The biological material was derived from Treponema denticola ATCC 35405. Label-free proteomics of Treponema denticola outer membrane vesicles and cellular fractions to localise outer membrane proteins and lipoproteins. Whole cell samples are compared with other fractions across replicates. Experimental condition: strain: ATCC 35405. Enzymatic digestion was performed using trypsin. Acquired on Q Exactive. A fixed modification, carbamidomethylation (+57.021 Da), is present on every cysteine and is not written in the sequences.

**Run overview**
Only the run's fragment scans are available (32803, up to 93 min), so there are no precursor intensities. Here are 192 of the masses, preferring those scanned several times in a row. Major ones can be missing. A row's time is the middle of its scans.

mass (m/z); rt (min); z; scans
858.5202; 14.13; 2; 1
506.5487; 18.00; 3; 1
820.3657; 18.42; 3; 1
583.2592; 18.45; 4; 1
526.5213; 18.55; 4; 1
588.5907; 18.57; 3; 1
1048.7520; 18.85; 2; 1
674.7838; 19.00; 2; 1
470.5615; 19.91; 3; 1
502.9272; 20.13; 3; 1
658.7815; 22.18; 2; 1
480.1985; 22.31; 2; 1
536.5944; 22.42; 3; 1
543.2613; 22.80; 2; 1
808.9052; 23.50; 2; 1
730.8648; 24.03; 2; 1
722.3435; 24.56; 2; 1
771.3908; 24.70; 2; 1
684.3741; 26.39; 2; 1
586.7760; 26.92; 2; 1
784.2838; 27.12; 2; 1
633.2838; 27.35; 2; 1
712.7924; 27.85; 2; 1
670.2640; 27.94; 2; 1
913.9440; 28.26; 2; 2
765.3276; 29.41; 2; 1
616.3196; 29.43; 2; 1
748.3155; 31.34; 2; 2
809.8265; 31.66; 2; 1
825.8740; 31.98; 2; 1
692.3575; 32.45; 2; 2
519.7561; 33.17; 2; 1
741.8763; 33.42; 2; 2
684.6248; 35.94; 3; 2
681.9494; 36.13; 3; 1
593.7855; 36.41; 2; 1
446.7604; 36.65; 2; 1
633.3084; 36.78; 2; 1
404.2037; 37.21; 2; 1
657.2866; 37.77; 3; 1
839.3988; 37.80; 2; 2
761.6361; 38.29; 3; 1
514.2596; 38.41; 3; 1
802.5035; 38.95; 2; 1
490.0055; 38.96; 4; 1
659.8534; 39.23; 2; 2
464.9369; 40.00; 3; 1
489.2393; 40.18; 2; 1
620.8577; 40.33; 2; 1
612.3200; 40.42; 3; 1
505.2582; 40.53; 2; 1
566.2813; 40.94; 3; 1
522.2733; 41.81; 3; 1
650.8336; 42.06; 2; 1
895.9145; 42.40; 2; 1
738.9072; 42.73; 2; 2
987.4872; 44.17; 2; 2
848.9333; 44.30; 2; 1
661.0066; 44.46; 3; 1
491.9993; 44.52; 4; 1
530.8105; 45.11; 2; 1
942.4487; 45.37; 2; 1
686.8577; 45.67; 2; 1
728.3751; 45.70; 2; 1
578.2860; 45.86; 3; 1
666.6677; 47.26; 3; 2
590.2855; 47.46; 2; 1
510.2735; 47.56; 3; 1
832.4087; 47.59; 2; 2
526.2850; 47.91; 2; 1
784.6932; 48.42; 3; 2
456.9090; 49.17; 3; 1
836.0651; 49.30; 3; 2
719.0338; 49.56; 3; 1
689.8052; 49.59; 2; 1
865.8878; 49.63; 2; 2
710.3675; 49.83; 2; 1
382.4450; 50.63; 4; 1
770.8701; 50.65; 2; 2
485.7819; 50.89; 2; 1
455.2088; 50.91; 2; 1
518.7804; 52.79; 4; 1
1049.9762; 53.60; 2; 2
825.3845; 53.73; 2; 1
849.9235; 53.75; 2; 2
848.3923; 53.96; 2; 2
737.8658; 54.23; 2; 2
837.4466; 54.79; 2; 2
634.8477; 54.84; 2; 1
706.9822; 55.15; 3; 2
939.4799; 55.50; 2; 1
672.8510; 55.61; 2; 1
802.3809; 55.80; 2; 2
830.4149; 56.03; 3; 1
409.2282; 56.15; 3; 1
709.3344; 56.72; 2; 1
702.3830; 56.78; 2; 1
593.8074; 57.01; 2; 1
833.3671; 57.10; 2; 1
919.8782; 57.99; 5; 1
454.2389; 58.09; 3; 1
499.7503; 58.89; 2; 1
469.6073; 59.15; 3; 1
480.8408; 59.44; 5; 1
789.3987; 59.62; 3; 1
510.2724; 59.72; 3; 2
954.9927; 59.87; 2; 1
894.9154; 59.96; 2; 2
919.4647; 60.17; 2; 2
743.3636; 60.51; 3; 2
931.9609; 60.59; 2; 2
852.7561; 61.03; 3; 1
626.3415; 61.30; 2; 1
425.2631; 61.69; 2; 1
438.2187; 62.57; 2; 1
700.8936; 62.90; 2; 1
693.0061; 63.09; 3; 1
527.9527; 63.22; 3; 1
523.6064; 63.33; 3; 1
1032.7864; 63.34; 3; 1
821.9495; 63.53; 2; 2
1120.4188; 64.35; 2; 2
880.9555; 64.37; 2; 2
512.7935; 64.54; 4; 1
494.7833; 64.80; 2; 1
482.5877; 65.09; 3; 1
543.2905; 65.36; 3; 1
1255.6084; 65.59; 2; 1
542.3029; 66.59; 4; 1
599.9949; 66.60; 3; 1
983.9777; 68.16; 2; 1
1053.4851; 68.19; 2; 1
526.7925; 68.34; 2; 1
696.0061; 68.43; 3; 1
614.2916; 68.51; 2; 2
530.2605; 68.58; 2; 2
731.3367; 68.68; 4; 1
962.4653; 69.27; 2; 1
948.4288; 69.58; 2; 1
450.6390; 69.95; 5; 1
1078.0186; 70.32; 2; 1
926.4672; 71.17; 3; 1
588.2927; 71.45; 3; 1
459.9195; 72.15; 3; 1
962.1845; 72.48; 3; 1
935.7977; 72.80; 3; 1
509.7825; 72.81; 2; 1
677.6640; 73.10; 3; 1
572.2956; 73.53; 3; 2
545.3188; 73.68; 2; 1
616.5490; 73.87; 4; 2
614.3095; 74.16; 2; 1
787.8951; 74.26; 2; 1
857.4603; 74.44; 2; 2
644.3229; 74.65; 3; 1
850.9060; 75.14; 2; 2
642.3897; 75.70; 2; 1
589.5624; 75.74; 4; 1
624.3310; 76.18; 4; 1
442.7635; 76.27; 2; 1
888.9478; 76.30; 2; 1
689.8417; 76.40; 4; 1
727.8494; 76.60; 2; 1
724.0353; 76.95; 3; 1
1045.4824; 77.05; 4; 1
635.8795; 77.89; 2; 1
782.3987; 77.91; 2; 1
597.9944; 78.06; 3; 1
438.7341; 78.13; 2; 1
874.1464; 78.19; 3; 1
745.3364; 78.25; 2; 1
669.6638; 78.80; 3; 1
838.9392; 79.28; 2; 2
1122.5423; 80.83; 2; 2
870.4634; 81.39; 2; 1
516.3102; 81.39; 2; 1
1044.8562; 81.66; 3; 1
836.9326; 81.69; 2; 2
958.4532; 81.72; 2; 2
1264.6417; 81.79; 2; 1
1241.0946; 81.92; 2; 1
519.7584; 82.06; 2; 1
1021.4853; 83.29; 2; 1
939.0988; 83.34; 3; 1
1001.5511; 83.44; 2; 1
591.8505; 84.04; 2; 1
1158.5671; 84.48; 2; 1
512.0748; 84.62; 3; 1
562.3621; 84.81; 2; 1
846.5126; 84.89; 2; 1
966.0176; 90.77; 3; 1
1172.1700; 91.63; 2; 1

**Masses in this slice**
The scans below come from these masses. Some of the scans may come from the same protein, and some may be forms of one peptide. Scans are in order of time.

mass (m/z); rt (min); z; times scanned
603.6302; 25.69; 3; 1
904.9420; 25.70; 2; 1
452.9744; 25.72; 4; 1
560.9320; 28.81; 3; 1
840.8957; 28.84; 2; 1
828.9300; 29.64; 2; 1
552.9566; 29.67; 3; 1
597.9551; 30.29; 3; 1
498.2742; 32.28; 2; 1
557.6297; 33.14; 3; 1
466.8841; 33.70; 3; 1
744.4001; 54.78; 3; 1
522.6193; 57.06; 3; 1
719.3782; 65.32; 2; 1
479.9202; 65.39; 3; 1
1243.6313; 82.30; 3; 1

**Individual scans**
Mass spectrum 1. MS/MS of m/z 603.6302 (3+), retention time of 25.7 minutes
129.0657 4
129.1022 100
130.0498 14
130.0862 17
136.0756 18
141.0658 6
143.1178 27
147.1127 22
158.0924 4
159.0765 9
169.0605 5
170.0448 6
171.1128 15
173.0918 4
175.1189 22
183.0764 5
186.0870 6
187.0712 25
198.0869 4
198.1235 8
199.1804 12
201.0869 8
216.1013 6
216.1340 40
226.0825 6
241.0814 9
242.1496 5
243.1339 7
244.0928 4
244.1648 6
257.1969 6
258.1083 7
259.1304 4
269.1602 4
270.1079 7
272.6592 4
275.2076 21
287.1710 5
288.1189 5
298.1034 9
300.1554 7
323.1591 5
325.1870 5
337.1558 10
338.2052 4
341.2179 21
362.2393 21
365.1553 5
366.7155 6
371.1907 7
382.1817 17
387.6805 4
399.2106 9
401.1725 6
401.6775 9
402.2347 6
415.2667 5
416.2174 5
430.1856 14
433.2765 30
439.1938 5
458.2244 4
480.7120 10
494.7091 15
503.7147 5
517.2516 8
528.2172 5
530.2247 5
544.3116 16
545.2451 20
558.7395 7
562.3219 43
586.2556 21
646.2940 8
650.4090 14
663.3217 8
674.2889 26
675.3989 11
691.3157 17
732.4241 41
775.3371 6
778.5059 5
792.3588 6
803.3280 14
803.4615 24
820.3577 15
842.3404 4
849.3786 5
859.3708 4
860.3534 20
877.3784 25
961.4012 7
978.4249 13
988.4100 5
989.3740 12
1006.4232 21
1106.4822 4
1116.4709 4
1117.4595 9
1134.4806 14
Candidates:
1. QNRYEEGEAGIEASKK [firm]
From: Glutamate mutase epsilon subunit (glmE, Q73KI2)
Assignments: 147.1127 [y1] | 275.2076 [y2] | 362.2393 [y3] | 433.2765 [y4] | 562.3219 [y5] | 675.3989 [y6] | 338.2052 [y6^2+] | 732.4241 [y7] | 366.7155 [y7^2+] | 803.4615 [y8] | 402.2347 [y8^2+] | 399.2106 [b3] | 691.3157 [b5] | 820.3577 [b6] | 877.3784 [b7] | 439.1938 [b7^2+] | 1006.4232 [b8] | 503.7147 [b8^2+] | 1134.4806 [b10] | 129.1022 [y1-H2O] | 130.0862 [y1-NH3] | 257.1969 [y2-H2O] | 415.2667 [y4-H2O] | 544.3116 [y5-H2O] | 272.6592 [y5-H2O^2+] | 226.0825 [b2-NH3] | 382.1817 [b3-NH3] | 545.2451 [b4-NH3] | 674.2889 [b5-NH3] | 337.1558 [b5-H2O^2+] | 803.3280 [b6-NH3] | 401.6775 [b6-H2O^2+] | 859.3708 [b7-H2O] | 860.3534 [b7-NH3] | 430.1856 [b7-H2O^2+] | 988.4100 [b8-H2O] | 494.7091 [b8-H2O^2+] | 530.2247 [b9-H2O^2+] | 1116.4709 [b10-H2O] | 1117.4595 [b10-NH3] | 558.7395 [b10-H2O^2+] | 663.3217 [a5] | 792.3588 [a6] | 849.3786 [a7] | 978.4249 [a8] | 1106.4822 [a10] | 129.0657 [internal-AG] | 141.0658 [internal-AS-H2O] | 143.1178 [internal-GI-CO] | 159.0765 [internal-AS] | 169.0605 [internal-EG-H2O] | 171.1128 [internal-GI] | 173.0918 [internal-EA-CO] | 183.0764 [internal-EA-H2O] | 187.0712 [internal-EG] | 198.1235 [internal-SK-H2O] | 201.0869 [internal-EA] | 216.1340 [internal-SK] | 242.1496 [internal-AGI] | 243.1339 [internal-IE] | 258.1083 [internal-GEA] | 269.1602 [internal-ASK-H2O] | 270.1079 [internal-EAS-H2O] | 287.1710 [internal-ASK] | 288.1189 [internal-EAS] | 300.1554 [internal-GIE] | 371.1907 [internal-EAGI] | 136.0756 [Imm-Y]

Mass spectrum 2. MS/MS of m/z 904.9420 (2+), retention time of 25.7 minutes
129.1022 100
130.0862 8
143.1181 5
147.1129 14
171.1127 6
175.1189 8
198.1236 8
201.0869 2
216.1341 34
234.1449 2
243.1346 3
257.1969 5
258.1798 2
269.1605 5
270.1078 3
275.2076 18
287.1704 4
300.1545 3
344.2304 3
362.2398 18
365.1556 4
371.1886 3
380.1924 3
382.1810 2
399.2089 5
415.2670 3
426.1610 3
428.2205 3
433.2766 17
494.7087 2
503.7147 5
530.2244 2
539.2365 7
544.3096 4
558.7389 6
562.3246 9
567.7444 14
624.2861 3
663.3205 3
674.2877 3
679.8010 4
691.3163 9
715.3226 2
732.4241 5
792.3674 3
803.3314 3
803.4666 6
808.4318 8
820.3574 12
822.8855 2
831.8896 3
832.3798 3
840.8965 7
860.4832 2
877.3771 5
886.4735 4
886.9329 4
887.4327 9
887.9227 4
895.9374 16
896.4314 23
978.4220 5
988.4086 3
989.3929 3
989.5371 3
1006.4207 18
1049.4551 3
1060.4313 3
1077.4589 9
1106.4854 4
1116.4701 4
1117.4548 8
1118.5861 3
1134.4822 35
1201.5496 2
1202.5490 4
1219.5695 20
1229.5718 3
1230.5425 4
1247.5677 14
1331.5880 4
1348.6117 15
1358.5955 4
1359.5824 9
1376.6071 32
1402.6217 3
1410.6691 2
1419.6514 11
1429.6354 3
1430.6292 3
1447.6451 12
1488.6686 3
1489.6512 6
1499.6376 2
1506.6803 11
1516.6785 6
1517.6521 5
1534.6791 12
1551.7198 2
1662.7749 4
Same neutral mass as scan 1, in a different charge state and at about the same time. The peaks in common include that scan's b10, y1, y2, y3, y4, y5, y7 and y8.
Candidates:
1. QNRYEEGEAGIEASKK [firm]
From: Glutamate mutase epsilon subunit (glmE, Q73KI2)
Assignments: 147.1129 [y1] | 275.2076 [y2] | 362.2398 [y3] | 433.2766 [y4] | 562.3246 [y5] | 732.4241 [y7] | 803.4666 [y8] | 1410.6691 [y13] | 399.2089 [b3] | 691.3163 [b5] | 820.3574 [b6] | 877.3771 [b7] | 1006.4207 [b8] | 503.7147 [b8^2+] | 1077.4589 [b9] | 539.2365 [b9^2+] | 1134.4822 [b10] | 567.7444 [b10^2+] | 1247.5677 [b11] | 624.2861 [b11^2+] | 1376.6071 [b12] | 1447.6451 [b13] | 1534.6791 [b14] | 1662.7749 [b15] | 831.8896 [b15^2+] | 129.1022 [y1-H2O] | 130.0862 [y1-NH3] | 257.1969 [y2-H2O] | 258.1798 [y2-NH3] | 344.2304 [y3-H2O] | 415.2670 [y4-H2O] | 544.3096 [y5-H2O] | 382.1810 [b3-NH3] | 674.2877 [b5-NH3] | 803.3314 [b6-NH3] | 988.4086 [b8-H2O] | 989.3929 [b8-NH3] | 494.7087 [b8-H2O^2+] | 1060.4313 [b9-NH3] | 530.2244 [b9-H2O^2+] | 1116.4701 [b10-H2O] | 1117.4548 [b10-NH3] | 558.7389 [b10-H2O^2+] | 1230.5425 [b11-NH3] | 1358.5955 [b12-H2O] | 1359.5824 [b12-NH3] | 679.8010 [b12-H2O^2+] | 1429.6354 [b13-H2O] | 1430.6292 [b13-NH3] | 715.3226 [b13-H2O^2+] | 1516.6785 [b14-H2O] | 1517.6521 [b14-NH3] | 822.8855 [b15-H2O^2+] | 663.3205 [a5] | 792.3674 [a6] | 978.4220 [a8] | 1106.4854 [a10] | 1219.5695 [a11] | 1348.6117 [a12] | 1419.6514 [a13] | 1506.6803 [a14] | 895.9374 [prec-H2O^2+] | 896.4314 [prec-NH3^2+] | 143.1181 [internal-GI-CO] | 171.1127 [internal-GI] | 198.1236 [internal-SK-H2O] | 201.0869 [internal-EA] | 216.1341 [internal-SK] | 243.1346 [internal-IE] | 269.1605 [internal-ASK-H2O] | 287.1704 [internal-ASK] | 300.1545 [internal-GIE]

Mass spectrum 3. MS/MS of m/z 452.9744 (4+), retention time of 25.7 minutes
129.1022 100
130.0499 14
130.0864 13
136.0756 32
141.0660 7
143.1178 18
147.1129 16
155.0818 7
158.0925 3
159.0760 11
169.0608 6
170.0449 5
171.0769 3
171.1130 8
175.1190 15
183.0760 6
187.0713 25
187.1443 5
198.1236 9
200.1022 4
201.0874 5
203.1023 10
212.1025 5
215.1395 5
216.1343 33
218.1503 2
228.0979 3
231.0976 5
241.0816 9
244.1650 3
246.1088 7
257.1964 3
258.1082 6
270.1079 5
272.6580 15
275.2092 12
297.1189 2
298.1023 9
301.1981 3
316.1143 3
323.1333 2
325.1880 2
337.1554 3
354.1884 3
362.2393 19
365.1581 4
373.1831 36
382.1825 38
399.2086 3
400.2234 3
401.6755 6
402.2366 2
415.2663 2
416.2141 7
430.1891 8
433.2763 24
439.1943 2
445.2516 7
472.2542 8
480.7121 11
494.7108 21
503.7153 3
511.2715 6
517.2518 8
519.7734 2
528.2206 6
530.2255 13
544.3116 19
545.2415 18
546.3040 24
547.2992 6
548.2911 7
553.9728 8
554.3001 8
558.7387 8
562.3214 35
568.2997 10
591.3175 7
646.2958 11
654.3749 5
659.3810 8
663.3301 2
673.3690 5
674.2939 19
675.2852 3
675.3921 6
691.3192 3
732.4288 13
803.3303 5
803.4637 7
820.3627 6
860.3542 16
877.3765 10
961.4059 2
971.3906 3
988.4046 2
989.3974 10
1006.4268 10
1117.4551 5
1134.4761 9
The same neutral mass as scan 1, at another charge and at about the same time. Recurring here: scan 1's y2, y3, y4, y5, y6, y7, y8 and y8^2+.
Candidates:
1. QNRYEEGEAGIEASKK [firm]
From: Glutamate mutase epsilon subunit (glmE, Q73KI2)
Assignments: 147.1129 [y1] | 275.2092 [y2] | 362.2393 [y3] | 433.2763 [y4] | 562.3214 [y5] | 675.3921 [y6] | 732.4288 [y7] | 803.4637 [y8] | 402.2366 [y8^2+] | 399.2086 [b3] | 691.3192 [b5] | 820.3627 [b6] | 877.3765 [b7] | 439.1943 [b7^2+] | 1006.4268 [b8] | 503.7153 [b8^2+] | 1134.4761 [b10] | 129.1022 [y1-H2O] | 130.0864 [y1-NH3] | 257.1964 [y2-H2O] | 415.2663 [y4-H2O] | 544.3116 [y5-H2O] | 272.6580 [y5-H2O^2+] | 382.1825 [b3-NH3] | 545.2415 [b4-NH3] | 674.2939 [b5-NH3] | 337.1554 [b5-H2O^2+] | 803.3303 [b6-NH3] | 401.6755 [b6-H2O^2+] | 860.3542 [b7-NH3] | 430.1891 [b7-H2O^2+] | 988.4046 [b8-H2O] | 989.3974 [b8-NH3] | 494.7108 [b8-H2O^2+] | 530.2255 [b9-H2O^2+] | 1117.4551 [b10-NH3] | 558.7387 [b10-H2O^2+] | 141.0660 [internal-AS-H2O] | 143.1178 [internal-GI-CO] | 159.0760 [internal-AS] | 169.0608 [internal-EG-H2O] | 171.1130 [internal-GI] | 183.0760 [internal-EA-H2O] | 187.0713 [internal-EG] | 198.1236 [internal-SK-H2O] | 201.0874 [internal-EA] | 216.1343 [internal-SK] | 258.1082 [internal-GEA] | 298.1023 [internal-EEG-H2O] | 316.1143 [internal-EEG] | 416.2141 [internal-EASK] | 136.0756 [Imm-Y]

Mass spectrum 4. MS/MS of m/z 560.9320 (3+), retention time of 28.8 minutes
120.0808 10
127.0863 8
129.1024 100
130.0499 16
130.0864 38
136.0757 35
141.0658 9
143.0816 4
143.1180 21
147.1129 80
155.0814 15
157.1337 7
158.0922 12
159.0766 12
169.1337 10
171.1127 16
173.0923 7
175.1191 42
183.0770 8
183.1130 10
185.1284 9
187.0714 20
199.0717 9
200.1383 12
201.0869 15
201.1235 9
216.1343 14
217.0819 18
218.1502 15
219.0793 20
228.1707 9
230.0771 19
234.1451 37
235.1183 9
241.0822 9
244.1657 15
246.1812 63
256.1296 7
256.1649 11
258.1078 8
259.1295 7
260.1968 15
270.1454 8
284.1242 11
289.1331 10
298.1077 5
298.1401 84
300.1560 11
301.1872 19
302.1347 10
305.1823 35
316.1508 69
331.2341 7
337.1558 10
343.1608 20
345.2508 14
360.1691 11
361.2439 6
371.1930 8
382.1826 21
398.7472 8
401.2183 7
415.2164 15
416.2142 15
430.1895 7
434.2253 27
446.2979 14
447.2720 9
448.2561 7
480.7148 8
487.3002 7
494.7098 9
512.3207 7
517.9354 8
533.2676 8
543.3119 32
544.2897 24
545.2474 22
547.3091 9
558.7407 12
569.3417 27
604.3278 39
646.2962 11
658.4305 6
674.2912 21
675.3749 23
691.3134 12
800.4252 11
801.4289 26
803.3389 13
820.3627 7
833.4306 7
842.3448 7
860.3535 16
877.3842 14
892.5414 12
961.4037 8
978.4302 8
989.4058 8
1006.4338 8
Relative to scan 3, the neutral mass is about 128.09 Da lighter. Shared peaks include that scan's b5, b6, b7, b8 and y1. Moved by the same mass: that scan's y3 to 234.1451 (y2 here), y4 to 305.1823 (y3 here), y5 to 434.2253 (y4 here), y6 to 547.3091 (y5 here), y7 to 604.3278 (y6 here).
Candidates:
1. QNRYEEGEAGIEASK [firm]
From: Glutamate mutase epsilon subunit (glmE, Q73KI2)
Assignments: 147.1129 [y1] | 234.1451 [y2] | 305.1823 [y3] | 434.2253 [y4] | 547.3091 [y5] | 604.3278 [y6] | 675.3749 [y7] | 691.3134 [b5] | 820.3627 [b6] | 877.3842 [b7] | 1006.4338 [b8] | 129.1024 [y1-H2O] | 130.0864 [y1-NH3] | 216.1343 [y2-H2O] | 416.2142 [y4-H2O] | 382.1826 [b3-NH3] | 545.2474 [b4-NH3] | 674.2912 [b5-NH3] | 337.1558 [b5-H2O^2+] | 803.3389 [b6-NH3] | 860.3535 [b7-NH3] | 430.1895 [b7-H2O^2+] | 989.4058 [b8-NH3] | 494.7098 [b8-H2O^2+] | 558.7407 [b10-H2O^2+] | 978.4302 [a8] | 258.1078 [internal-GEA] | 300.1560 [internal-GIE] | 371.1930 [internal-EAGI] | 136.0757 [Imm-Y]

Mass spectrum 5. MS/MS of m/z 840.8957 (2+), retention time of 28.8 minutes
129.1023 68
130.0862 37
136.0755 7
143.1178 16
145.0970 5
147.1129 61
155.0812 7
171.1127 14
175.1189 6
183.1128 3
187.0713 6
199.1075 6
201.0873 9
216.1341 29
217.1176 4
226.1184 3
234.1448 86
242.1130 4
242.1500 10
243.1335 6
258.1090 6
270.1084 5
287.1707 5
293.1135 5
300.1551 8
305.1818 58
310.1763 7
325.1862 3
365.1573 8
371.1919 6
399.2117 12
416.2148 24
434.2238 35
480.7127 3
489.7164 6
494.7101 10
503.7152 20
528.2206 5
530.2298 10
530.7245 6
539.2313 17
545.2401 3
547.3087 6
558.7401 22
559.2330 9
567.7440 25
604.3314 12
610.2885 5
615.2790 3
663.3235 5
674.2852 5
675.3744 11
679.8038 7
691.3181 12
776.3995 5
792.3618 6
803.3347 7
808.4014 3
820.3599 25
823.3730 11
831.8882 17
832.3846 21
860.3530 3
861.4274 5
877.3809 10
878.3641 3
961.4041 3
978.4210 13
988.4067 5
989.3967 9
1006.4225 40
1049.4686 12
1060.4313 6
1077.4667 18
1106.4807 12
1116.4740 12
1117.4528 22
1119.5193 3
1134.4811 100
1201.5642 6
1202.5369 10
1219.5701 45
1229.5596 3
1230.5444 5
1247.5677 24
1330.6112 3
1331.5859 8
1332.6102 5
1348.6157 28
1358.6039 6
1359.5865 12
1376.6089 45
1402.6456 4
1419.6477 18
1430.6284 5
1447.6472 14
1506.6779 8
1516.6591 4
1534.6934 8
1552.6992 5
The same neutral mass as scan 4, in a different charge state and at about the same time. Recurring here: that scan's b8, y1, y2, y3, y4, y5, y6 and y7.
Candidates:
1. QNRYEEGEAGIEASK [firm]
From: Glutamate mutase epsilon subunit (glmE, Q73KI2)
Assignments: 147.1129 [y1] | 234.1448 [y2] | 305.1818 [y3] | 434.2238 [y4] | 547.3087 [y5] | 604.3314 [y6] | 675.3744 [y7] | 861.4274 [y9] | 1119.5193 [y11] | 399.2117 [b3] | 691.3181 [b5] | 820.3599 [b6] | 877.3809 [b7] | 1006.4225 [b8] | 503.7152 [b8^2+] | 1077.4667 [b9] | 539.2313 [b9^2+] | 1134.4811 [b10] | 567.7440 [b10^2+] | 1247.5677 [b11] | 1376.6089 [b12] | 1447.6472 [b13] | 129.1023 [y1-H2O] | 130.0862 [y1-NH3] | 216.1341 [y2-H2O] | 217.1176 [y2-NH3] | 287.1707 [y3-H2O] | 416.2148 [y4-H2O] | 674.2852 [b5-NH3] | 803.3347 [b6-NH3] | 860.3530 [b7-NH3] | 988.4067 [b8-H2O] | 989.3967 [b8-NH3] | 494.7101 [b8-H2O^2+] | 1060.4313 [b9-NH3] | 530.2298 [b9-H2O^2+] | 530.7245 [b9-NH3^2+] | 1116.4740 [b10-H2O] | 1117.4528 [b10-NH3] | 558.7401 [b10-H2O^2+] | 559.2330 [b10-NH3^2+] | 1229.5596 [b11-H2O] | 1230.5444 [b11-NH3] | 615.2790 [b11-H2O^2+] | 1358.6039 [b12-H2O] | 1359.5865 [b12-NH3] | 679.8038 [b12-H2O^2+] | 1430.6284 [b13-NH3] | 1516.6591 [b14-H2O] | 663.3235 [a5] | 792.3618 [a6] | 1049.4686 [a9] | 1106.4807 [a10] | 1219.5701 [a11] | 1348.6157 [a12] | 1419.6477 [a13] | 831.8882 [prec-H2O^2+] | 832.3846 [prec-NH3^2+] | 143.1178 [internal-GI-CO] | 171.1127 [internal-GI] | 187.0713 [internal-EG] | 201.0873 [internal-EA] | 242.1500 [internal-AGI] | 243.1335 [internal-IE] | 258.1090 [internal-GEA] | 293.1135 [internal-YE] | 300.1551 [internal-GIE] | 371.1919 [internal-EAGI] | 136.0755 [Imm-Y]

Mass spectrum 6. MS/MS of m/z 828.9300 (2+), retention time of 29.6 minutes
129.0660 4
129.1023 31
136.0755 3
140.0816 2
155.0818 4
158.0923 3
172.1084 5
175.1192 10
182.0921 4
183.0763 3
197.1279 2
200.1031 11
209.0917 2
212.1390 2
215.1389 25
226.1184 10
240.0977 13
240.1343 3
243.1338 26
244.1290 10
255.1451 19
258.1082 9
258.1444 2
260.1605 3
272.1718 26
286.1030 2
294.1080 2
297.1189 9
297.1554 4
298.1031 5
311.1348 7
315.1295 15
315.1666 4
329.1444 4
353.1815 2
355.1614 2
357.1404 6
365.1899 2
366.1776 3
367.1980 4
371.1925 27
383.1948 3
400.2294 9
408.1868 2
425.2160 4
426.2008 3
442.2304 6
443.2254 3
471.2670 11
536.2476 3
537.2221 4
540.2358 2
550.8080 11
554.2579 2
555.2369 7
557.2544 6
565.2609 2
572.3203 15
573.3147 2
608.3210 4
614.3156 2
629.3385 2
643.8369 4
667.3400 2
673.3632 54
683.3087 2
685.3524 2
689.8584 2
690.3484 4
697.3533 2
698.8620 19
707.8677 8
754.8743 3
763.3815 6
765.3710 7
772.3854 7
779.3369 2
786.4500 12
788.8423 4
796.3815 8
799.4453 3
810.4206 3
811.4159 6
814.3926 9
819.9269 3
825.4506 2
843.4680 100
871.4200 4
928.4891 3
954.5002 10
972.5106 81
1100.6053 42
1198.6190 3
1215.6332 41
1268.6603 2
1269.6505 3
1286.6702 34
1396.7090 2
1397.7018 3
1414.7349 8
Candidates:
1. LEQADKEGITTAQPR [firm]
From: Glutamate mutase epsilon subunit (glmE, Q73KI2)
Assignments: 175.1192 [y1] | 272.1718 [y2] | 400.2294 [y3] | 471.2670 [y4] | 572.3203 [y5] | 673.3632 [y6] | 786.4500 [y7] | 843.4680 [y8] | 972.5106 [y9] | 1100.6053 [y10] | 550.8080 [y10^2+] | 1215.6332 [y11] | 608.3210 [y11^2+] | 1286.6702 [y12] | 643.8369 [y12^2+] | 1414.7349 [y13] | 707.8677 [y13^2+] | 772.3854 [y14^2+] | 243.1338 [b2] | 371.1925 [b3] | 442.2304 [b4] | 557.2544 [b5] | 685.3524 [b6] | 814.3926 [b7] | 871.4200 [b8] | 158.0923 [y1-NH3] | 255.1451 [y2-NH3] | 825.4506 [y8-H2O] | 954.5002 [y9-H2O] | 1268.6603 [y12-H2O] | 1269.6505 [y12-NH3] | 1396.7090 [y13-H2O] | 1397.7018 [y13-NH3] | 698.8620 [y13-H2O^2+] | 763.3815 [y14-H2O^2+] | 353.1815 [b3-H2O] | 540.2358 [b5-NH3] | 667.3400 [b6-H2O] | 796.3815 [b7-H2O] | 215.1389 [a2] | 819.9269 [prec-H2O^2+] | 172.1084 [internal-QA-CO] | 200.1031 [internal-QA] | 226.1184 [internal-QP] | 240.0977 [internal-EQ-H2O] | 240.1343 [internal-KE-H2O] | 244.1290 [internal-DK] | 258.1082 [internal-EQ] | 258.1444 [internal-KE] | 297.1554 [internal-AQP] | 311.1348 [internal-EQA-H2O] | 315.1295 [internal-QAD] | 315.1666 [internal-ADK] | 329.1444 [internal-EQA] | 443.2254 [internal-QADK]

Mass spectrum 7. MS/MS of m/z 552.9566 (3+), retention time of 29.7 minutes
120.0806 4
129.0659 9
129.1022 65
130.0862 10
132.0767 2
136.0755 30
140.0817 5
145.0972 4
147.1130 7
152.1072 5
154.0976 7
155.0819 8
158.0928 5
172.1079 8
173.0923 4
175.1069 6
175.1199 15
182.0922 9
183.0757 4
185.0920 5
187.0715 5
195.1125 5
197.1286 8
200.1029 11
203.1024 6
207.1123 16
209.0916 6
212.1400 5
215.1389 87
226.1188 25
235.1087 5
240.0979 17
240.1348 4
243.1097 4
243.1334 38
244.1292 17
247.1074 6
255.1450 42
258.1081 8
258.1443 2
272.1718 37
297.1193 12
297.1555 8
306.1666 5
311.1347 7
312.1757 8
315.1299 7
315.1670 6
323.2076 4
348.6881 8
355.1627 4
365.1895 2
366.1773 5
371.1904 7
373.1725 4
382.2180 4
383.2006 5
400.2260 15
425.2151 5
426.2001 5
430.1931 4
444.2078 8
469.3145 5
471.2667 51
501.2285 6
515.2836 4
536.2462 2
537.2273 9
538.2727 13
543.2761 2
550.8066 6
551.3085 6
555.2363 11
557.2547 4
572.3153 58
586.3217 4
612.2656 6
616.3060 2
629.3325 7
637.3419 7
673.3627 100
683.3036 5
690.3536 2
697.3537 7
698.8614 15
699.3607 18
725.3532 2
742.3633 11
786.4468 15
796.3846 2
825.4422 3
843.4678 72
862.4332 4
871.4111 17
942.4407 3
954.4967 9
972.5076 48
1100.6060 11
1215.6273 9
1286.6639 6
Same neutral mass as scan 6, in a different charge state and at about the same time. Recurring here: that scan's y6, y7, y8, y9, y10, y10^2+, y11 and y12.
Candidates:
1. LEQADKEGITTAQPR [firm]
From: Glutamate mutase epsilon subunit (glmE, Q73KI2)
Assignments: 175.1199 [y1] | 272.1718 [y2] | 400.2260 [y3] | 471.2667 [y4] | 572.3153 [y5] | 673.3627 [y6] | 786.4468 [y7] | 843.4678 [y8] | 972.5076 [y9] | 1100.6060 [y10] | 550.8066 [y10^2+] | 1215.6273 [y11] | 1286.6639 [y12] | 243.1334 [b2] | 371.1904 [b3] | 557.2547 [b5] | 871.4111 [b8] | 543.2761 [b10^2+] | 158.0928 [y1-NH3] | 255.1450 [y2-NH3] | 382.2180 [y3-H2O] | 383.2006 [y3-NH3] | 954.4967 [y9-H2O] | 698.8614 [y13-H2O^2+] | 699.3607 [y13-NH3^2+] | 796.3846 [b7-H2O] | 215.1389 [a2] | 145.0972 [internal-TA-CO] | 155.0819 [internal-TA-H2O] | 172.1079 [internal-QA-CO] | 173.0923 [internal-TA] | 175.1069 [internal-TT-CO] | 185.0920 [internal-TT-H2O] | 187.0715 [internal-AD] | 200.1029 [internal-QA] | 203.1024 [internal-TT] | 226.1188 [internal-QP] | 240.0979 [internal-EQ-H2O] | 240.1348 [internal-KE-H2O] | 244.1292 [internal-DK] | 258.1081 [internal-EQ] | 258.1443 [internal-KE] | 297.1555 [internal-AQP] | 315.1299 [internal-QAD] | 315.1670 [internal-ADK] | 355.1627 [internal-DKE-H2O] | 373.1725 [internal-DKE] | 430.1931 [internal-DKEG] | 444.2078 [internal-ADKE] | 551.3085 [y10^2+ iso1]

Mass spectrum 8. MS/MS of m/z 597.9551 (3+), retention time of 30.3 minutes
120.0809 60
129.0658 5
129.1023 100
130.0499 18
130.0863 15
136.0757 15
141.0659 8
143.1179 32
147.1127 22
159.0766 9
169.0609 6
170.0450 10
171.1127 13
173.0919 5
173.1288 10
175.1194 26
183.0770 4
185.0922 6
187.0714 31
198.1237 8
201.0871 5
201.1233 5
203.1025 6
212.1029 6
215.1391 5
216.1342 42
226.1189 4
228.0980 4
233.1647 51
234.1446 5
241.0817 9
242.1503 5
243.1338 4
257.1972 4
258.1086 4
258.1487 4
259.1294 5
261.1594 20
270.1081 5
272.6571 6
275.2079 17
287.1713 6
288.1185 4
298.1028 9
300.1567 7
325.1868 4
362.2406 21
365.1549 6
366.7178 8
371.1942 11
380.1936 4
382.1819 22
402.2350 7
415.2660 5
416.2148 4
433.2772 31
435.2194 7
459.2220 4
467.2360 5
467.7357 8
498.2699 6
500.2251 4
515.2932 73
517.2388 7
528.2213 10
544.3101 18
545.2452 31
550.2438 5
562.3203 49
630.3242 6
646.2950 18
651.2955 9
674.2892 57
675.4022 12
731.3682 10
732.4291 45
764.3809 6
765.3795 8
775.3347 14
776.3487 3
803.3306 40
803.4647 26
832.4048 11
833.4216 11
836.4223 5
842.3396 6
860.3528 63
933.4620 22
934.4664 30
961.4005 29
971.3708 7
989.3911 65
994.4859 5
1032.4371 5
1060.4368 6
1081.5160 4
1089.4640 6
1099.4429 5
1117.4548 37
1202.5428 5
Relative to scan 3, the neutral mass is about 17.03 Da lighter. The peaks in common include scan 3's y2, y3, y4, y5, y6, y7, y8 and y8^2+. Shifted by that mass: that scan's b3 to 382.1819, b5 to 674.2892, b6 to 803.3306, b7 to 860.3528, b8 to 989.3911.
Candidates:
1. [Gln->pyro-Glu]-QNRYEEGEAGIEASKK [firm]
From: Glutamate mutase epsilon subunit (glmE, Q73KI2)
Assignments: 147.1127 [y1] | 275.2079 [y2] | 362.2406 [y3] | 433.2772 [y4] | 562.3203 [y5] | 675.4022 [y6] | 732.4291 [y7] | 366.7178 [y7^2+] | 803.4647 [y8] | 402.2350 [y8^2+] | 382.1819 [b3] | 545.2452 [b4] | 674.2892 [b5] | 803.3306 [b6] | 860.3528 [b7] | 989.3911 [b8] | 1060.4368 [b9] | 1117.4548 [b10] | 129.1023 [y1-H2O] | 130.0863 [y1-NH3] | 257.1972 [y2-H2O] | 415.2660 [y4-H2O] | 544.3101 [y5-H2O] | 272.6571 [y5-H2O^2+] | 832.4048 [y15-NH3^2+] | 365.1549 [b3-NH3] | 528.2213 [b4-NH3] | 842.3396 [b7-H2O] | 1099.4429 [b10-H2O] | 646.2950 [a5] | 775.3347 [a6] | 961.4005 [a8] | 1032.4371 [a9] | 1089.4640 [a10] | 129.0658 [internal-AG] | 141.0659 [internal-AS-H2O] | 143.1179 [internal-GI-CO] | 159.0766 [internal-AS] | 169.0609 [internal-EG-H2O] | 171.1127 [internal-GI] | 173.0919 [internal-EA-CO] | 183.0770 [internal-EA-H2O] | 187.0714 [internal-EG] | 198.1237 [internal-SK-H2O] | 201.0871 [internal-EA] | 215.1391 [internal-IE-CO] | 216.1342 [internal-SK] | 242.1503 [internal-AGI] | 243.1338 [internal-IE] | 258.1086 [internal-GEA] | 270.1081 [internal-EAS-H2O] | 287.1713 [internal-ASK] | 288.1185 [internal-EAS] | 300.1567 [internal-GIE] | 371.1942 [internal-EAGI] | 416.2148 [internal-EASK] | 136.0757 [Imm-Y]

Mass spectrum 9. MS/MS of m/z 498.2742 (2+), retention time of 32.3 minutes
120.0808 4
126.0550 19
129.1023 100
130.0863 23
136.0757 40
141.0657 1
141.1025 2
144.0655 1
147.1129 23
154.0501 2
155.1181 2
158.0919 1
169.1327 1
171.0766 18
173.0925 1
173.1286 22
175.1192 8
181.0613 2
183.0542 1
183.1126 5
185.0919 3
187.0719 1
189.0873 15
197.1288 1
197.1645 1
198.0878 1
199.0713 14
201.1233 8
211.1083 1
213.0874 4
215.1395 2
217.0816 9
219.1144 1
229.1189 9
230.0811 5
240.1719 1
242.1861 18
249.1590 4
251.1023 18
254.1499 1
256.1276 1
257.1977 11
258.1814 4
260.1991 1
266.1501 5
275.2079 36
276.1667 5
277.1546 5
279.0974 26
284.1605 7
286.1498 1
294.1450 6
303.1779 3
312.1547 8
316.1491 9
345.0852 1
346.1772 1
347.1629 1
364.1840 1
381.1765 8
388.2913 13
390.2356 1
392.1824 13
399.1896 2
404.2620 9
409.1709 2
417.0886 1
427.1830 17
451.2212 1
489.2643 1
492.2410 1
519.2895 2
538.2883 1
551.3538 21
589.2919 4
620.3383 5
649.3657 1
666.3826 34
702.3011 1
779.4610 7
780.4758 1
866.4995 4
Candidates:
1. ESIDYLKK [firm]
From: Glutamate mutase epsilon subunit (glmE, Q73KI2)
Assignments: 147.1129 [y1] | 275.2079 [y2] | 388.2913 [y3] | 551.3538 [y4] | 666.3826 [y5] | 779.4610 [y6] | 390.2356 [y6^2+] | 866.4995 [y7] | 217.0816 [b2] | 129.1023 [y1-H2O] | 130.0863 [y1-NH3] | 257.1977 [y2-H2O] | 258.1814 [y2-NH3] | 199.0713 [b2-H2O] | 312.1547 [b3-H2O] | 427.1830 [b4-H2O] | 189.0873 [a2] | 489.2643 [prec-H2O^2+] | 173.1286 [internal-SI-CO] | 183.1126 [internal-SI-H2O] | 201.1233 [internal-SI] | 229.1189 [internal-ID] | 242.1861 [internal-LK] | 249.1590 [internal-YL-CO] | 251.1023 [internal-DY-CO] | 277.1546 [internal-YL] | 279.0974 [internal-DY] | 316.1491 [internal-SID] | 392.1824 [internal-IDY] | 136.0757 [Imm-Y]

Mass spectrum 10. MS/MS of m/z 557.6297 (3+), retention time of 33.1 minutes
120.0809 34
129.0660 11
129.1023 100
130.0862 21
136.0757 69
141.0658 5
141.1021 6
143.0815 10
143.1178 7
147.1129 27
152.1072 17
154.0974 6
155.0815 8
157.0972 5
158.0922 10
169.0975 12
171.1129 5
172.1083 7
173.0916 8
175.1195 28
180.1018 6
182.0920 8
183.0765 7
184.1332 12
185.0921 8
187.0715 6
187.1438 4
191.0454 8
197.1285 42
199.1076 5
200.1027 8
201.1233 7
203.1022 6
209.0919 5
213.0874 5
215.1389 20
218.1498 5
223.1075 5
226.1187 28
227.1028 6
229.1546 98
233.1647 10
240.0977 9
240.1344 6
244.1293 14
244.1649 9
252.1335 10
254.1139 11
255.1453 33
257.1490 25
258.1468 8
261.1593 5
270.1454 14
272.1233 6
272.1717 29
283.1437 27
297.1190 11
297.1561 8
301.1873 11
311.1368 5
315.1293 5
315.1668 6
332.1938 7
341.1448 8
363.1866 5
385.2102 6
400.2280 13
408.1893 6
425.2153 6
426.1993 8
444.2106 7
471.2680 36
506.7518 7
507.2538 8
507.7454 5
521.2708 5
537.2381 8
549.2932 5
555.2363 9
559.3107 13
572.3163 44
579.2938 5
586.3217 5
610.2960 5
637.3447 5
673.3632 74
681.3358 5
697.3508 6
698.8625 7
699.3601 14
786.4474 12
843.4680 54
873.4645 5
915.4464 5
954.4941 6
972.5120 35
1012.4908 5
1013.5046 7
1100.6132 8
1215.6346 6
Against scan 7, this peptide measures about 14.02 Da heavier. Recurring here: that scan's y4, y5, y6, y7, y8, y9, y10 and y11. Shifted by that mass: that scan's b2 to 257.1490, b3 to 385.2102.
Candidates:
1. LE[Methyl]QADKEGITTAQPR [good]
From: Glutamate mutase epsilon subunit (glmE, Q73KI2)
Assignments: 175.1195 [y1] | 272.1717 [y2] | 400.2280 [y3] | 471.2680 [y4] | 572.3163 [y5] | 673.3632 [y6] | 786.4474 [y7] | 843.4680 [y8] | 972.5120 [y9] | 1100.6132 [y10] | 1215.6346 [y11] | 257.1490 [b2] | 385.2102 [b3] | 158.0922 [y1-NH3] | 255.1453 [y2-NH3] | 954.4941 [y9-H2O] | 698.8625 [y13-H2O^2+] | 229.1546 [a2] | 297.1561 [internal-AQP] | 315.1293 [internal-QAD] | 315.1668 [internal-ADK] | 444.2106 [internal-ADKE]

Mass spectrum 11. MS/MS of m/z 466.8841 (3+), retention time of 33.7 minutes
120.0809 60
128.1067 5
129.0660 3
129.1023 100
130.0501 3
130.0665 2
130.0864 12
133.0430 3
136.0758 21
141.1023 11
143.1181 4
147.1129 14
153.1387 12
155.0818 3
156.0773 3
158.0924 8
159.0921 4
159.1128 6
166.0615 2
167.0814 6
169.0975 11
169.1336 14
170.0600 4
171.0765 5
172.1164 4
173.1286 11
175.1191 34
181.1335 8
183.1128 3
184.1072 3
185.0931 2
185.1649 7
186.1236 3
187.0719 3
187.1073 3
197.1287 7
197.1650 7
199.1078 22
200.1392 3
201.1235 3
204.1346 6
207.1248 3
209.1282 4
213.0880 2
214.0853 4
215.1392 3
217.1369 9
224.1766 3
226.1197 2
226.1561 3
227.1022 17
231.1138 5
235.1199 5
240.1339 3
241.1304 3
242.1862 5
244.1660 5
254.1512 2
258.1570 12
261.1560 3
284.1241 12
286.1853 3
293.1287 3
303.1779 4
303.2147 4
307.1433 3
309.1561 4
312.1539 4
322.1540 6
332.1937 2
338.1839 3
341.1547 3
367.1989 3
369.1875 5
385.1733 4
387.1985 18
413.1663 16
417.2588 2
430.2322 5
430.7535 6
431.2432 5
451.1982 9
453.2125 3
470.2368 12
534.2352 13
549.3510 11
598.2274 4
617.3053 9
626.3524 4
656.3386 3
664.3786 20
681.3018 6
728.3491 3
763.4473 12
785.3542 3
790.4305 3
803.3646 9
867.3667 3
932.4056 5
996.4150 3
Candidates:
1. KIPEGEFM[Oxidation]EM[Oxidation]R [good]
From: Glutamate mutase epsilon subunit (glmE, Q73KI2)
Assignments: 175.1191 [y1] | 322.1540 [y2] | 451.1982 [y3] | 598.2274 [y4] | 242.1862 [b2] | 158.0924 [y1-NH3] | 258.1570 [y2-CH4SO] | 387.1985 [y3-CH4SO] | 534.2352 [y4-CH4SO] | 681.3018 [y5-CH4SO] | 867.3667 [y7-CH4SO] | 996.4150 [y8-CH4SO] | 224.1766 [b2-H2O] | 254.1512 [b5-H2O^2+] | 120.0809 [Imm-F]

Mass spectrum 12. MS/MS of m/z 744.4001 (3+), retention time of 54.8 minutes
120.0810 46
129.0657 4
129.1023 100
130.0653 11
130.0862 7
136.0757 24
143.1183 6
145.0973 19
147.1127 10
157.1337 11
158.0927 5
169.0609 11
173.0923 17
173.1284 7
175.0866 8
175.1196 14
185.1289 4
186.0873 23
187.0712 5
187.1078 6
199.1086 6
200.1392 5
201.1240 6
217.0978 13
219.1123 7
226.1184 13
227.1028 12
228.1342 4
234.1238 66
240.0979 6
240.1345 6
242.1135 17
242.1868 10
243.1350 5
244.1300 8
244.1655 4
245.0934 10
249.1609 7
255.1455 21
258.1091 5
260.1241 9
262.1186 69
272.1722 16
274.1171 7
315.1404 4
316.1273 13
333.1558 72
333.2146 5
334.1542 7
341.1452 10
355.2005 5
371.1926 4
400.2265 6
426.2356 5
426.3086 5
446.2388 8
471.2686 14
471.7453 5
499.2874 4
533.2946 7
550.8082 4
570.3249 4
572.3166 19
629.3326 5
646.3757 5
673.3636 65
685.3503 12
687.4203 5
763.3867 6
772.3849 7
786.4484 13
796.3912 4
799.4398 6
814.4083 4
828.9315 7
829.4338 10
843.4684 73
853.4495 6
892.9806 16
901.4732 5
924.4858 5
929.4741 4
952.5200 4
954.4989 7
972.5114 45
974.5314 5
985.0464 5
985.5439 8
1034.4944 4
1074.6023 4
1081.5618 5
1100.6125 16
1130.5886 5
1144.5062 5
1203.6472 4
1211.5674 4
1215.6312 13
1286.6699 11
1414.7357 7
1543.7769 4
Candidates:
1. NFAIKLEQADKEGITTAQPR isolated at M+1 [firm]
From: Glutamate mutase epsilon subunit (glmE, Q73KI2)
Assignments: 175.1196 [y1] | 272.1722 [y2] | 400.2265 [y3] | 471.2686 [y4] | 572.3166 [y5] | 673.3636 [y6] | 786.4484 [y7] | 843.4684 [y8] | 972.5114 [y9] | 1100.6125 [y10] | 550.8082 [y10^2+] | 1215.6312 [y11] | 1286.6699 [y12] | 1414.7357 [y13] | 1543.7769 [y14] | 772.3849 [y14^2+] | 828.9315 [y15^2+] | 892.9806 [y16^2+] | 985.0464 [y18^2+] | 262.1186 [b2] | 333.1558 [b3] | 446.2388 [b4] | 687.4203 [b6] | 1130.5886 [b10] | 158.0927 [y1-NH3] | 255.1455 [y2-NH3] | 954.4989 [y9-H2O] | 763.3867 [y14-H2O^2+] | 245.0934 [b2-NH3] | 316.1273 [b3-NH3] | 799.4398 [b7-NH3] | 234.1238 [a2] | 145.0973 [internal-TA-CO] | 157.1337 [internal-AI-CO] | 173.0923 [internal-TA] | 185.1289 [internal-AI] | 187.0712 [internal-AD] | 219.1123 [internal-FA] | 226.1184 [internal-QP] | 240.0979 [internal-EQ-H2O] | 242.1868 [internal-IK] | 243.1350 [internal-LE] | 244.1300 [internal-DK] | 258.1091 [internal-EQ] | 371.1926 [internal-LEQ] | 426.3086 [internal-AIKL] | 499.2874 [internal-KLEQ] | 120.0810 [Imm-F] | 829.4338 [y15^2+ iso1] | 985.5439 [y18^2+ iso1]

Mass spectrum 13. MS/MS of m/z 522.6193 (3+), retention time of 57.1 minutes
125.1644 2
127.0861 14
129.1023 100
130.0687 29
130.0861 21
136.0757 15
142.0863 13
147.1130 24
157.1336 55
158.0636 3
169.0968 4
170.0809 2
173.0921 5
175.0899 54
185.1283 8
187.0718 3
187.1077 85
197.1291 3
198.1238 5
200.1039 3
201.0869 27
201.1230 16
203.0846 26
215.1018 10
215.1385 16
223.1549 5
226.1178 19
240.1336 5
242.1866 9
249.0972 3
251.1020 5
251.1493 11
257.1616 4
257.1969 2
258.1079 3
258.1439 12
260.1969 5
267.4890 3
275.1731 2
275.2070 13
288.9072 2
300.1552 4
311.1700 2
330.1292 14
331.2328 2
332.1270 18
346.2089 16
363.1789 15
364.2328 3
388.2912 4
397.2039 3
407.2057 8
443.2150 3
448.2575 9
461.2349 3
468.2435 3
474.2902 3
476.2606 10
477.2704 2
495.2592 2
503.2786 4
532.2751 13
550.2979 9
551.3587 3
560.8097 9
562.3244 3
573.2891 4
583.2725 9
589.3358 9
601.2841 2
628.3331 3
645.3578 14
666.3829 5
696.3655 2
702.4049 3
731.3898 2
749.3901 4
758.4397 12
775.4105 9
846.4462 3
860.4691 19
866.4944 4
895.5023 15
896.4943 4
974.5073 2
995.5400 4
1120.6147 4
Compared with scan 9, this peptide measures about 570.30 Da heavier. Shared peaks include scan 9's y1, y2, y3, y4, y5 and y7.
Candidates:
1. DVDLKESIDYLKK [firm]
From: Glutamate mutase epsilon subunit (glmE, Q73KI2)
Assignments: 147.1130 [y1] | 275.2070 [y2] | 388.2912 [y3] | 551.3587 [y4] | 666.3829 [y5] | 866.4944 [y7] | 995.5400 [y8] | 562.3244 [y9^2+] | 215.1018 [b2] | 330.1292 [b3] | 443.2150 [b4] | 129.1023 [y1-H2O] | 130.0861 [y1-NH3] | 257.1969 [y2-H2O] | 187.1077 [a2] | 136.0757 [Imm-Y]

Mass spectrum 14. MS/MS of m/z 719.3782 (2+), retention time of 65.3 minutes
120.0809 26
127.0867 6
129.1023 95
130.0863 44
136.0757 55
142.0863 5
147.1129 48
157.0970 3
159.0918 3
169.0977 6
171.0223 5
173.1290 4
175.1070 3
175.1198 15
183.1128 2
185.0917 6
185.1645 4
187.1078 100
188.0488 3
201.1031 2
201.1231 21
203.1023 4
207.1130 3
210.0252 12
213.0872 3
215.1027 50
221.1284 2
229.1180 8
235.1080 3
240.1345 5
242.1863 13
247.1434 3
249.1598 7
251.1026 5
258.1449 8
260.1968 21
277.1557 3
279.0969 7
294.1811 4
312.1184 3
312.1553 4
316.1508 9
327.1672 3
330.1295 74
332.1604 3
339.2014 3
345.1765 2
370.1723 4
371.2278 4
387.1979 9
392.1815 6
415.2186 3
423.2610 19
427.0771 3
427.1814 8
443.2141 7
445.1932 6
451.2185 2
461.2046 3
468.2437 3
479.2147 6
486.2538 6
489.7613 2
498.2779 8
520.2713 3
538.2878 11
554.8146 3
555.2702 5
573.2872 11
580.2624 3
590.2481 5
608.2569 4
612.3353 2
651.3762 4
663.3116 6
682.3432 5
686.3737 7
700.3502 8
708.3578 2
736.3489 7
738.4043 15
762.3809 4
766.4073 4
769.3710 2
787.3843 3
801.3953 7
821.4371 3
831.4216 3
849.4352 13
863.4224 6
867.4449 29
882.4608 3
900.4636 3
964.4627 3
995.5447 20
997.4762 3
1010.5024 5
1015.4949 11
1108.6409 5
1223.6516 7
Compared with scan 13, the neutral mass is about 128.09 Da lighter. Shared peaks include that scan's b2, b3, b4 and y1. Shifted by that mass: that scan's y3 to 260.1968 (y2 here), y4 to 423.2610 (y3 here), y5 to 538.2878 (y4 here), y7 to 738.4043 (y6 here), y8 to 867.4449 (y7 here).
Candidates:
1. DVDLKESIDYLK [firm]
From: Glutamate mutase epsilon subunit (glmE, Q73KI2)
Assignments: 147.1129 [y1] | 260.1968 [y2] | 423.2610 [y3] | 538.2878 [y4] | 651.3762 [y5] | 738.4043 [y6] | 867.4449 [y7] | 995.5447 [y8] | 498.2779 [y8^2+] | 554.8146 [y9^2+] | 1223.6516 [y10] | 612.3353 [y10^2+] | 215.1027 [b2] | 330.1295 [b3] | 443.2141 [b4] | 700.3502 [b6] | 787.3843 [b7] | 900.4636 [b8] | 1015.4949 [b9] | 129.1023 [y1-H2O] | 130.0863 [y1-NH3] | 242.1863 [y2-H2O] | 849.4352 [y7-H2O] | 489.7613 [y8-NH3^2+] | 312.1184 [b3-H2O] | 682.3432 [b6-H2O] | 769.3710 [b7-H2O] | 882.4608 [b8-H2O] | 997.4762 [b9-H2O] | 187.1078 [a2] | 415.2186 [a4] | 173.1290 [internal-SI-CO] | 183.1128 [internal-SI-H2O] | 201.1231 [internal-SI] | 229.1180 [internal-DL] | 240.1345 [internal-KE-H2O] | 249.1598 [internal-YL-CO] | 251.1026 [internal-DY-CO] | 258.1449 [internal-KE] | 277.1557 [internal-YL] | 279.0969 [internal-DY] | 316.1508 [internal-SID] | 327.1672 [internal-KES-H2O] | 345.1765 [internal-KES] | 371.2278 [internal-LKE] | 392.1815 [internal-IDY] | 445.1932 [internal-ESID] | 479.2147 [internal-SIDY] | 486.2538 [internal-DLKE] | 136.0757 [Imm-Y]

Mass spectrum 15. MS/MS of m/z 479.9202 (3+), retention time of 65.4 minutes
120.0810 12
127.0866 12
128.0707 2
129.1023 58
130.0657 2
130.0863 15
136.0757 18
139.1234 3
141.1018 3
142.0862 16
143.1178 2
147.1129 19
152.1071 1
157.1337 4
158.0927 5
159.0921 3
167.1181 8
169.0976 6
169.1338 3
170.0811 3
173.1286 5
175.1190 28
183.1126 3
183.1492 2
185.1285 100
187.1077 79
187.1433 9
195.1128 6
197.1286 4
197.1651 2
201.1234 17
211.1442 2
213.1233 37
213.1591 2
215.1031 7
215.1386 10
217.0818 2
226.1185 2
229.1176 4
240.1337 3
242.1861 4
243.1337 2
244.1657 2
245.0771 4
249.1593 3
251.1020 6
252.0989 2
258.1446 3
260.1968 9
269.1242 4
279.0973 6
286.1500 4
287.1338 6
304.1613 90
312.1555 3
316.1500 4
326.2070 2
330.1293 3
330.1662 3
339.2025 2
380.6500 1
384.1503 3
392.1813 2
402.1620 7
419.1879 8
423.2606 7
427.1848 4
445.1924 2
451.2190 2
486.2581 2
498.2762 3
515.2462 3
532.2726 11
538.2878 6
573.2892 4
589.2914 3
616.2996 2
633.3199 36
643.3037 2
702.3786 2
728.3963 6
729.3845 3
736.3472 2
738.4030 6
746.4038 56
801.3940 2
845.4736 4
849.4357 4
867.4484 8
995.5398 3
The same neutral mass as scan 14, in a different charge state and at about the same time. The peaks in common include scan 14's y1, y2, y3, y4, y6, y7, y8 and y8^2+.
Candidates:
1. DVDLKESIDYLK [firm]
From: Glutamate mutase epsilon subunit (glmE, Q73KI2)
Assignments: 147.1129 [y1] | 260.1968 [y2] | 423.2606 [y3] | 538.2878 [y4] | 738.4030 [y6] | 867.4484 [y7] | 995.5398 [y8] | 498.2762 [y8^2+] | 215.1031 [b2] | 330.1293 [b3] | 129.1023 [y1-H2O] | 130.0863 [y1-NH3] | 242.1861 [y2-H2O] | 849.4357 [y7-H2O] | 187.1077 [a2] | 312.1555 [internal-ESI-H2O] | 316.1500 [internal-SID] | 330.1662 [internal-ESI] | 392.1813 [internal-IDY] | 445.1924 [internal-ESID] | 486.2581 [internal-DLKE] | 136.0757 [Imm-Y]

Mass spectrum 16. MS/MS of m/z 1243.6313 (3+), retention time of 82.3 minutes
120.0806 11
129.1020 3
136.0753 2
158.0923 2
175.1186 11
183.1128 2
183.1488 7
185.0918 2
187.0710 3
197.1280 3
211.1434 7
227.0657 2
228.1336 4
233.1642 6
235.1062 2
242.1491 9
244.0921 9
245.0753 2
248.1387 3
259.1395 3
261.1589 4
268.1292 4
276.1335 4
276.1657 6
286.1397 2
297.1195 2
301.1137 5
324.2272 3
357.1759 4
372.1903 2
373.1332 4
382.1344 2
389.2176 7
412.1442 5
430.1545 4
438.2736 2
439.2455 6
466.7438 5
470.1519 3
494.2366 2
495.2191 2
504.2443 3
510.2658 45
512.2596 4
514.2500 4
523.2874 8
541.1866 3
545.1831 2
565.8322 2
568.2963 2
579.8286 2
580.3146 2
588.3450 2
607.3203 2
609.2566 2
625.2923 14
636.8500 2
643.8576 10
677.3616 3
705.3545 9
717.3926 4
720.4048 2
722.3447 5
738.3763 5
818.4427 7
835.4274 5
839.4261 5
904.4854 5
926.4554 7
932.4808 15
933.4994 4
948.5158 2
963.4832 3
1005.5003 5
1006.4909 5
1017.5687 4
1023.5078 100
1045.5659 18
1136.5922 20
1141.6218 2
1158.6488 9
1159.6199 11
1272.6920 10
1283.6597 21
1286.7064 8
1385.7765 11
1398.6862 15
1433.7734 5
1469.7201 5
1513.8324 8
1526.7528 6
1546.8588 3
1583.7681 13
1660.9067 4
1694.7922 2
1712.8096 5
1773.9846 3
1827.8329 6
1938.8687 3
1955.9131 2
Candidates:
1. AGVPLLDEHINLLQFLQDEGGADFLPSTIDAYTR [firm]
From: Glutamate mutase epsilon subunit (glmE, Q73KI2)
Assignments: 175.1186 [y1] | 276.1657 [y2] | 510.2658 [y4] | 625.2923 [y5] | 738.3763 [y6] | 839.4261 [y7] | 926.4554 [y8] | 1023.5078 [y9] | 512.2596 [y9^2+] | 1136.5922 [y10] | 1283.6597 [y11] | 1398.6862 [y12] | 1469.7201 [y13] | 1526.7528 [y14] | 1583.7681 [y15] | 1712.8096 [y16] | 1827.8329 [y17] | 228.1336 [b3] | 438.2736 [b5] | 932.4808 [b9] | 466.7438 [b9^2+] | 1045.5659 [b10] | 523.2874 [b10^2+] | 1272.6920 [b12] | 636.8500 [b12^2+] | 1385.7765 [b13] | 1513.8324 [b14] | 1660.9067 [b15] | 1773.9846 [b16] | 158.0923 [y1-NH3] | 259.1395 [y2-NH3] | 1005.5003 [y9-H2O] | 1006.4909 [y9-NH3] | 1694.7922 [y16-H2O] | 1938.8687 [y18-NH3] | 904.4854 [a9] | 1017.5687 [a10] | 183.1488 [internal-PL-CO] | 185.0918 [internal-PS] | 187.0710 [internal-EG] | 197.1280 [internal-VP] | 211.1434 [internal-PL] | 227.0657 [internal-DE-H2O] | 233.1642 [internal-FL-CO] | 235.1062 [internal-AY] | 242.1491 [internal-LQ] | 244.0921 [internal-QD] | 245.0753 [internal-DE] | 248.1387 [internal-QF-CO] | 261.1589 [internal-FL] | 268.1292 [internal-PST-H2O] | 276.1335 [internal-QF] | 286.1397 [internal-PST] | 301.1137 [internal-GGAD] | 324.2272 [internal-PLL] | 357.1759 [internal-LQD] | 373.1332 [internal-QDE] | 382.1344 [internal-DEH] | 389.2176 [internal-LQF] | 430.1545 [internal-QDEG] | 494.2366 [internal-EHIN] | 495.2191 [internal-LDEH] | 504.2443 [internal-FLQD] | 514.2500 [internal-PSTID] | 568.2963 [internal-PLLDE] | 705.3545 [internal-PLLDEH] | 120.0806 [Imm-F] | 136.0753 [Imm-Y]

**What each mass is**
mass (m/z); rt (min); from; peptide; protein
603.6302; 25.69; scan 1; QNRYEEGEAGIEASKK; glmE
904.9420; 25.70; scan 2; QNRYEEGEAGIEASKK; glmE
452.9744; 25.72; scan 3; QNRYEEGEAGIEASKK; glmE
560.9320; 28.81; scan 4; QNRYEEGEAGIEASK; glmE
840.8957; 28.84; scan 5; QNRYEEGEAGIEASK; glmE
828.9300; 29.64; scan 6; LEQADKEGITTAQPR; glmE
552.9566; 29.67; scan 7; LEQADKEGITTAQPR; glmE
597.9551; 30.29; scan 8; [Gln->pyro-Glu]-QNRYEEGEAGIEASKK; glmE
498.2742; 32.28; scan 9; ESIDYLKK; glmE
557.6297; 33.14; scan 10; LE[Methyl]QADKEGITTAQPR; glmE
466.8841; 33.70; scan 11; KIPEGEFM[Oxidation]EM[Oxidation]R; glmE
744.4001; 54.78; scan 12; NFAIKLEQADKEGITTAQPR isolated at M+1; glmE
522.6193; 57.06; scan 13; DVDLKESIDYLKK; glmE
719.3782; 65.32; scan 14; DVDLKESIDYLK; glmE
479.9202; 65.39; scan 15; DVDLKESIDYLK; glmE
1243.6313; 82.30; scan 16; AGVPLLDEHINLLQFLQDEGGADFLPSTIDAYTR; glmE

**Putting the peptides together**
- Scans 1, 2, 3, 4, 5, 6, 7, 8, 9, 10, 11, 12, 13, 14, 15 and 16: 9 peptides of Glutamate mutase epsilon subunit (glmE, Q73KI2). These scans cover residues 7-17, 29-41 and 47-116 of its 485 residues.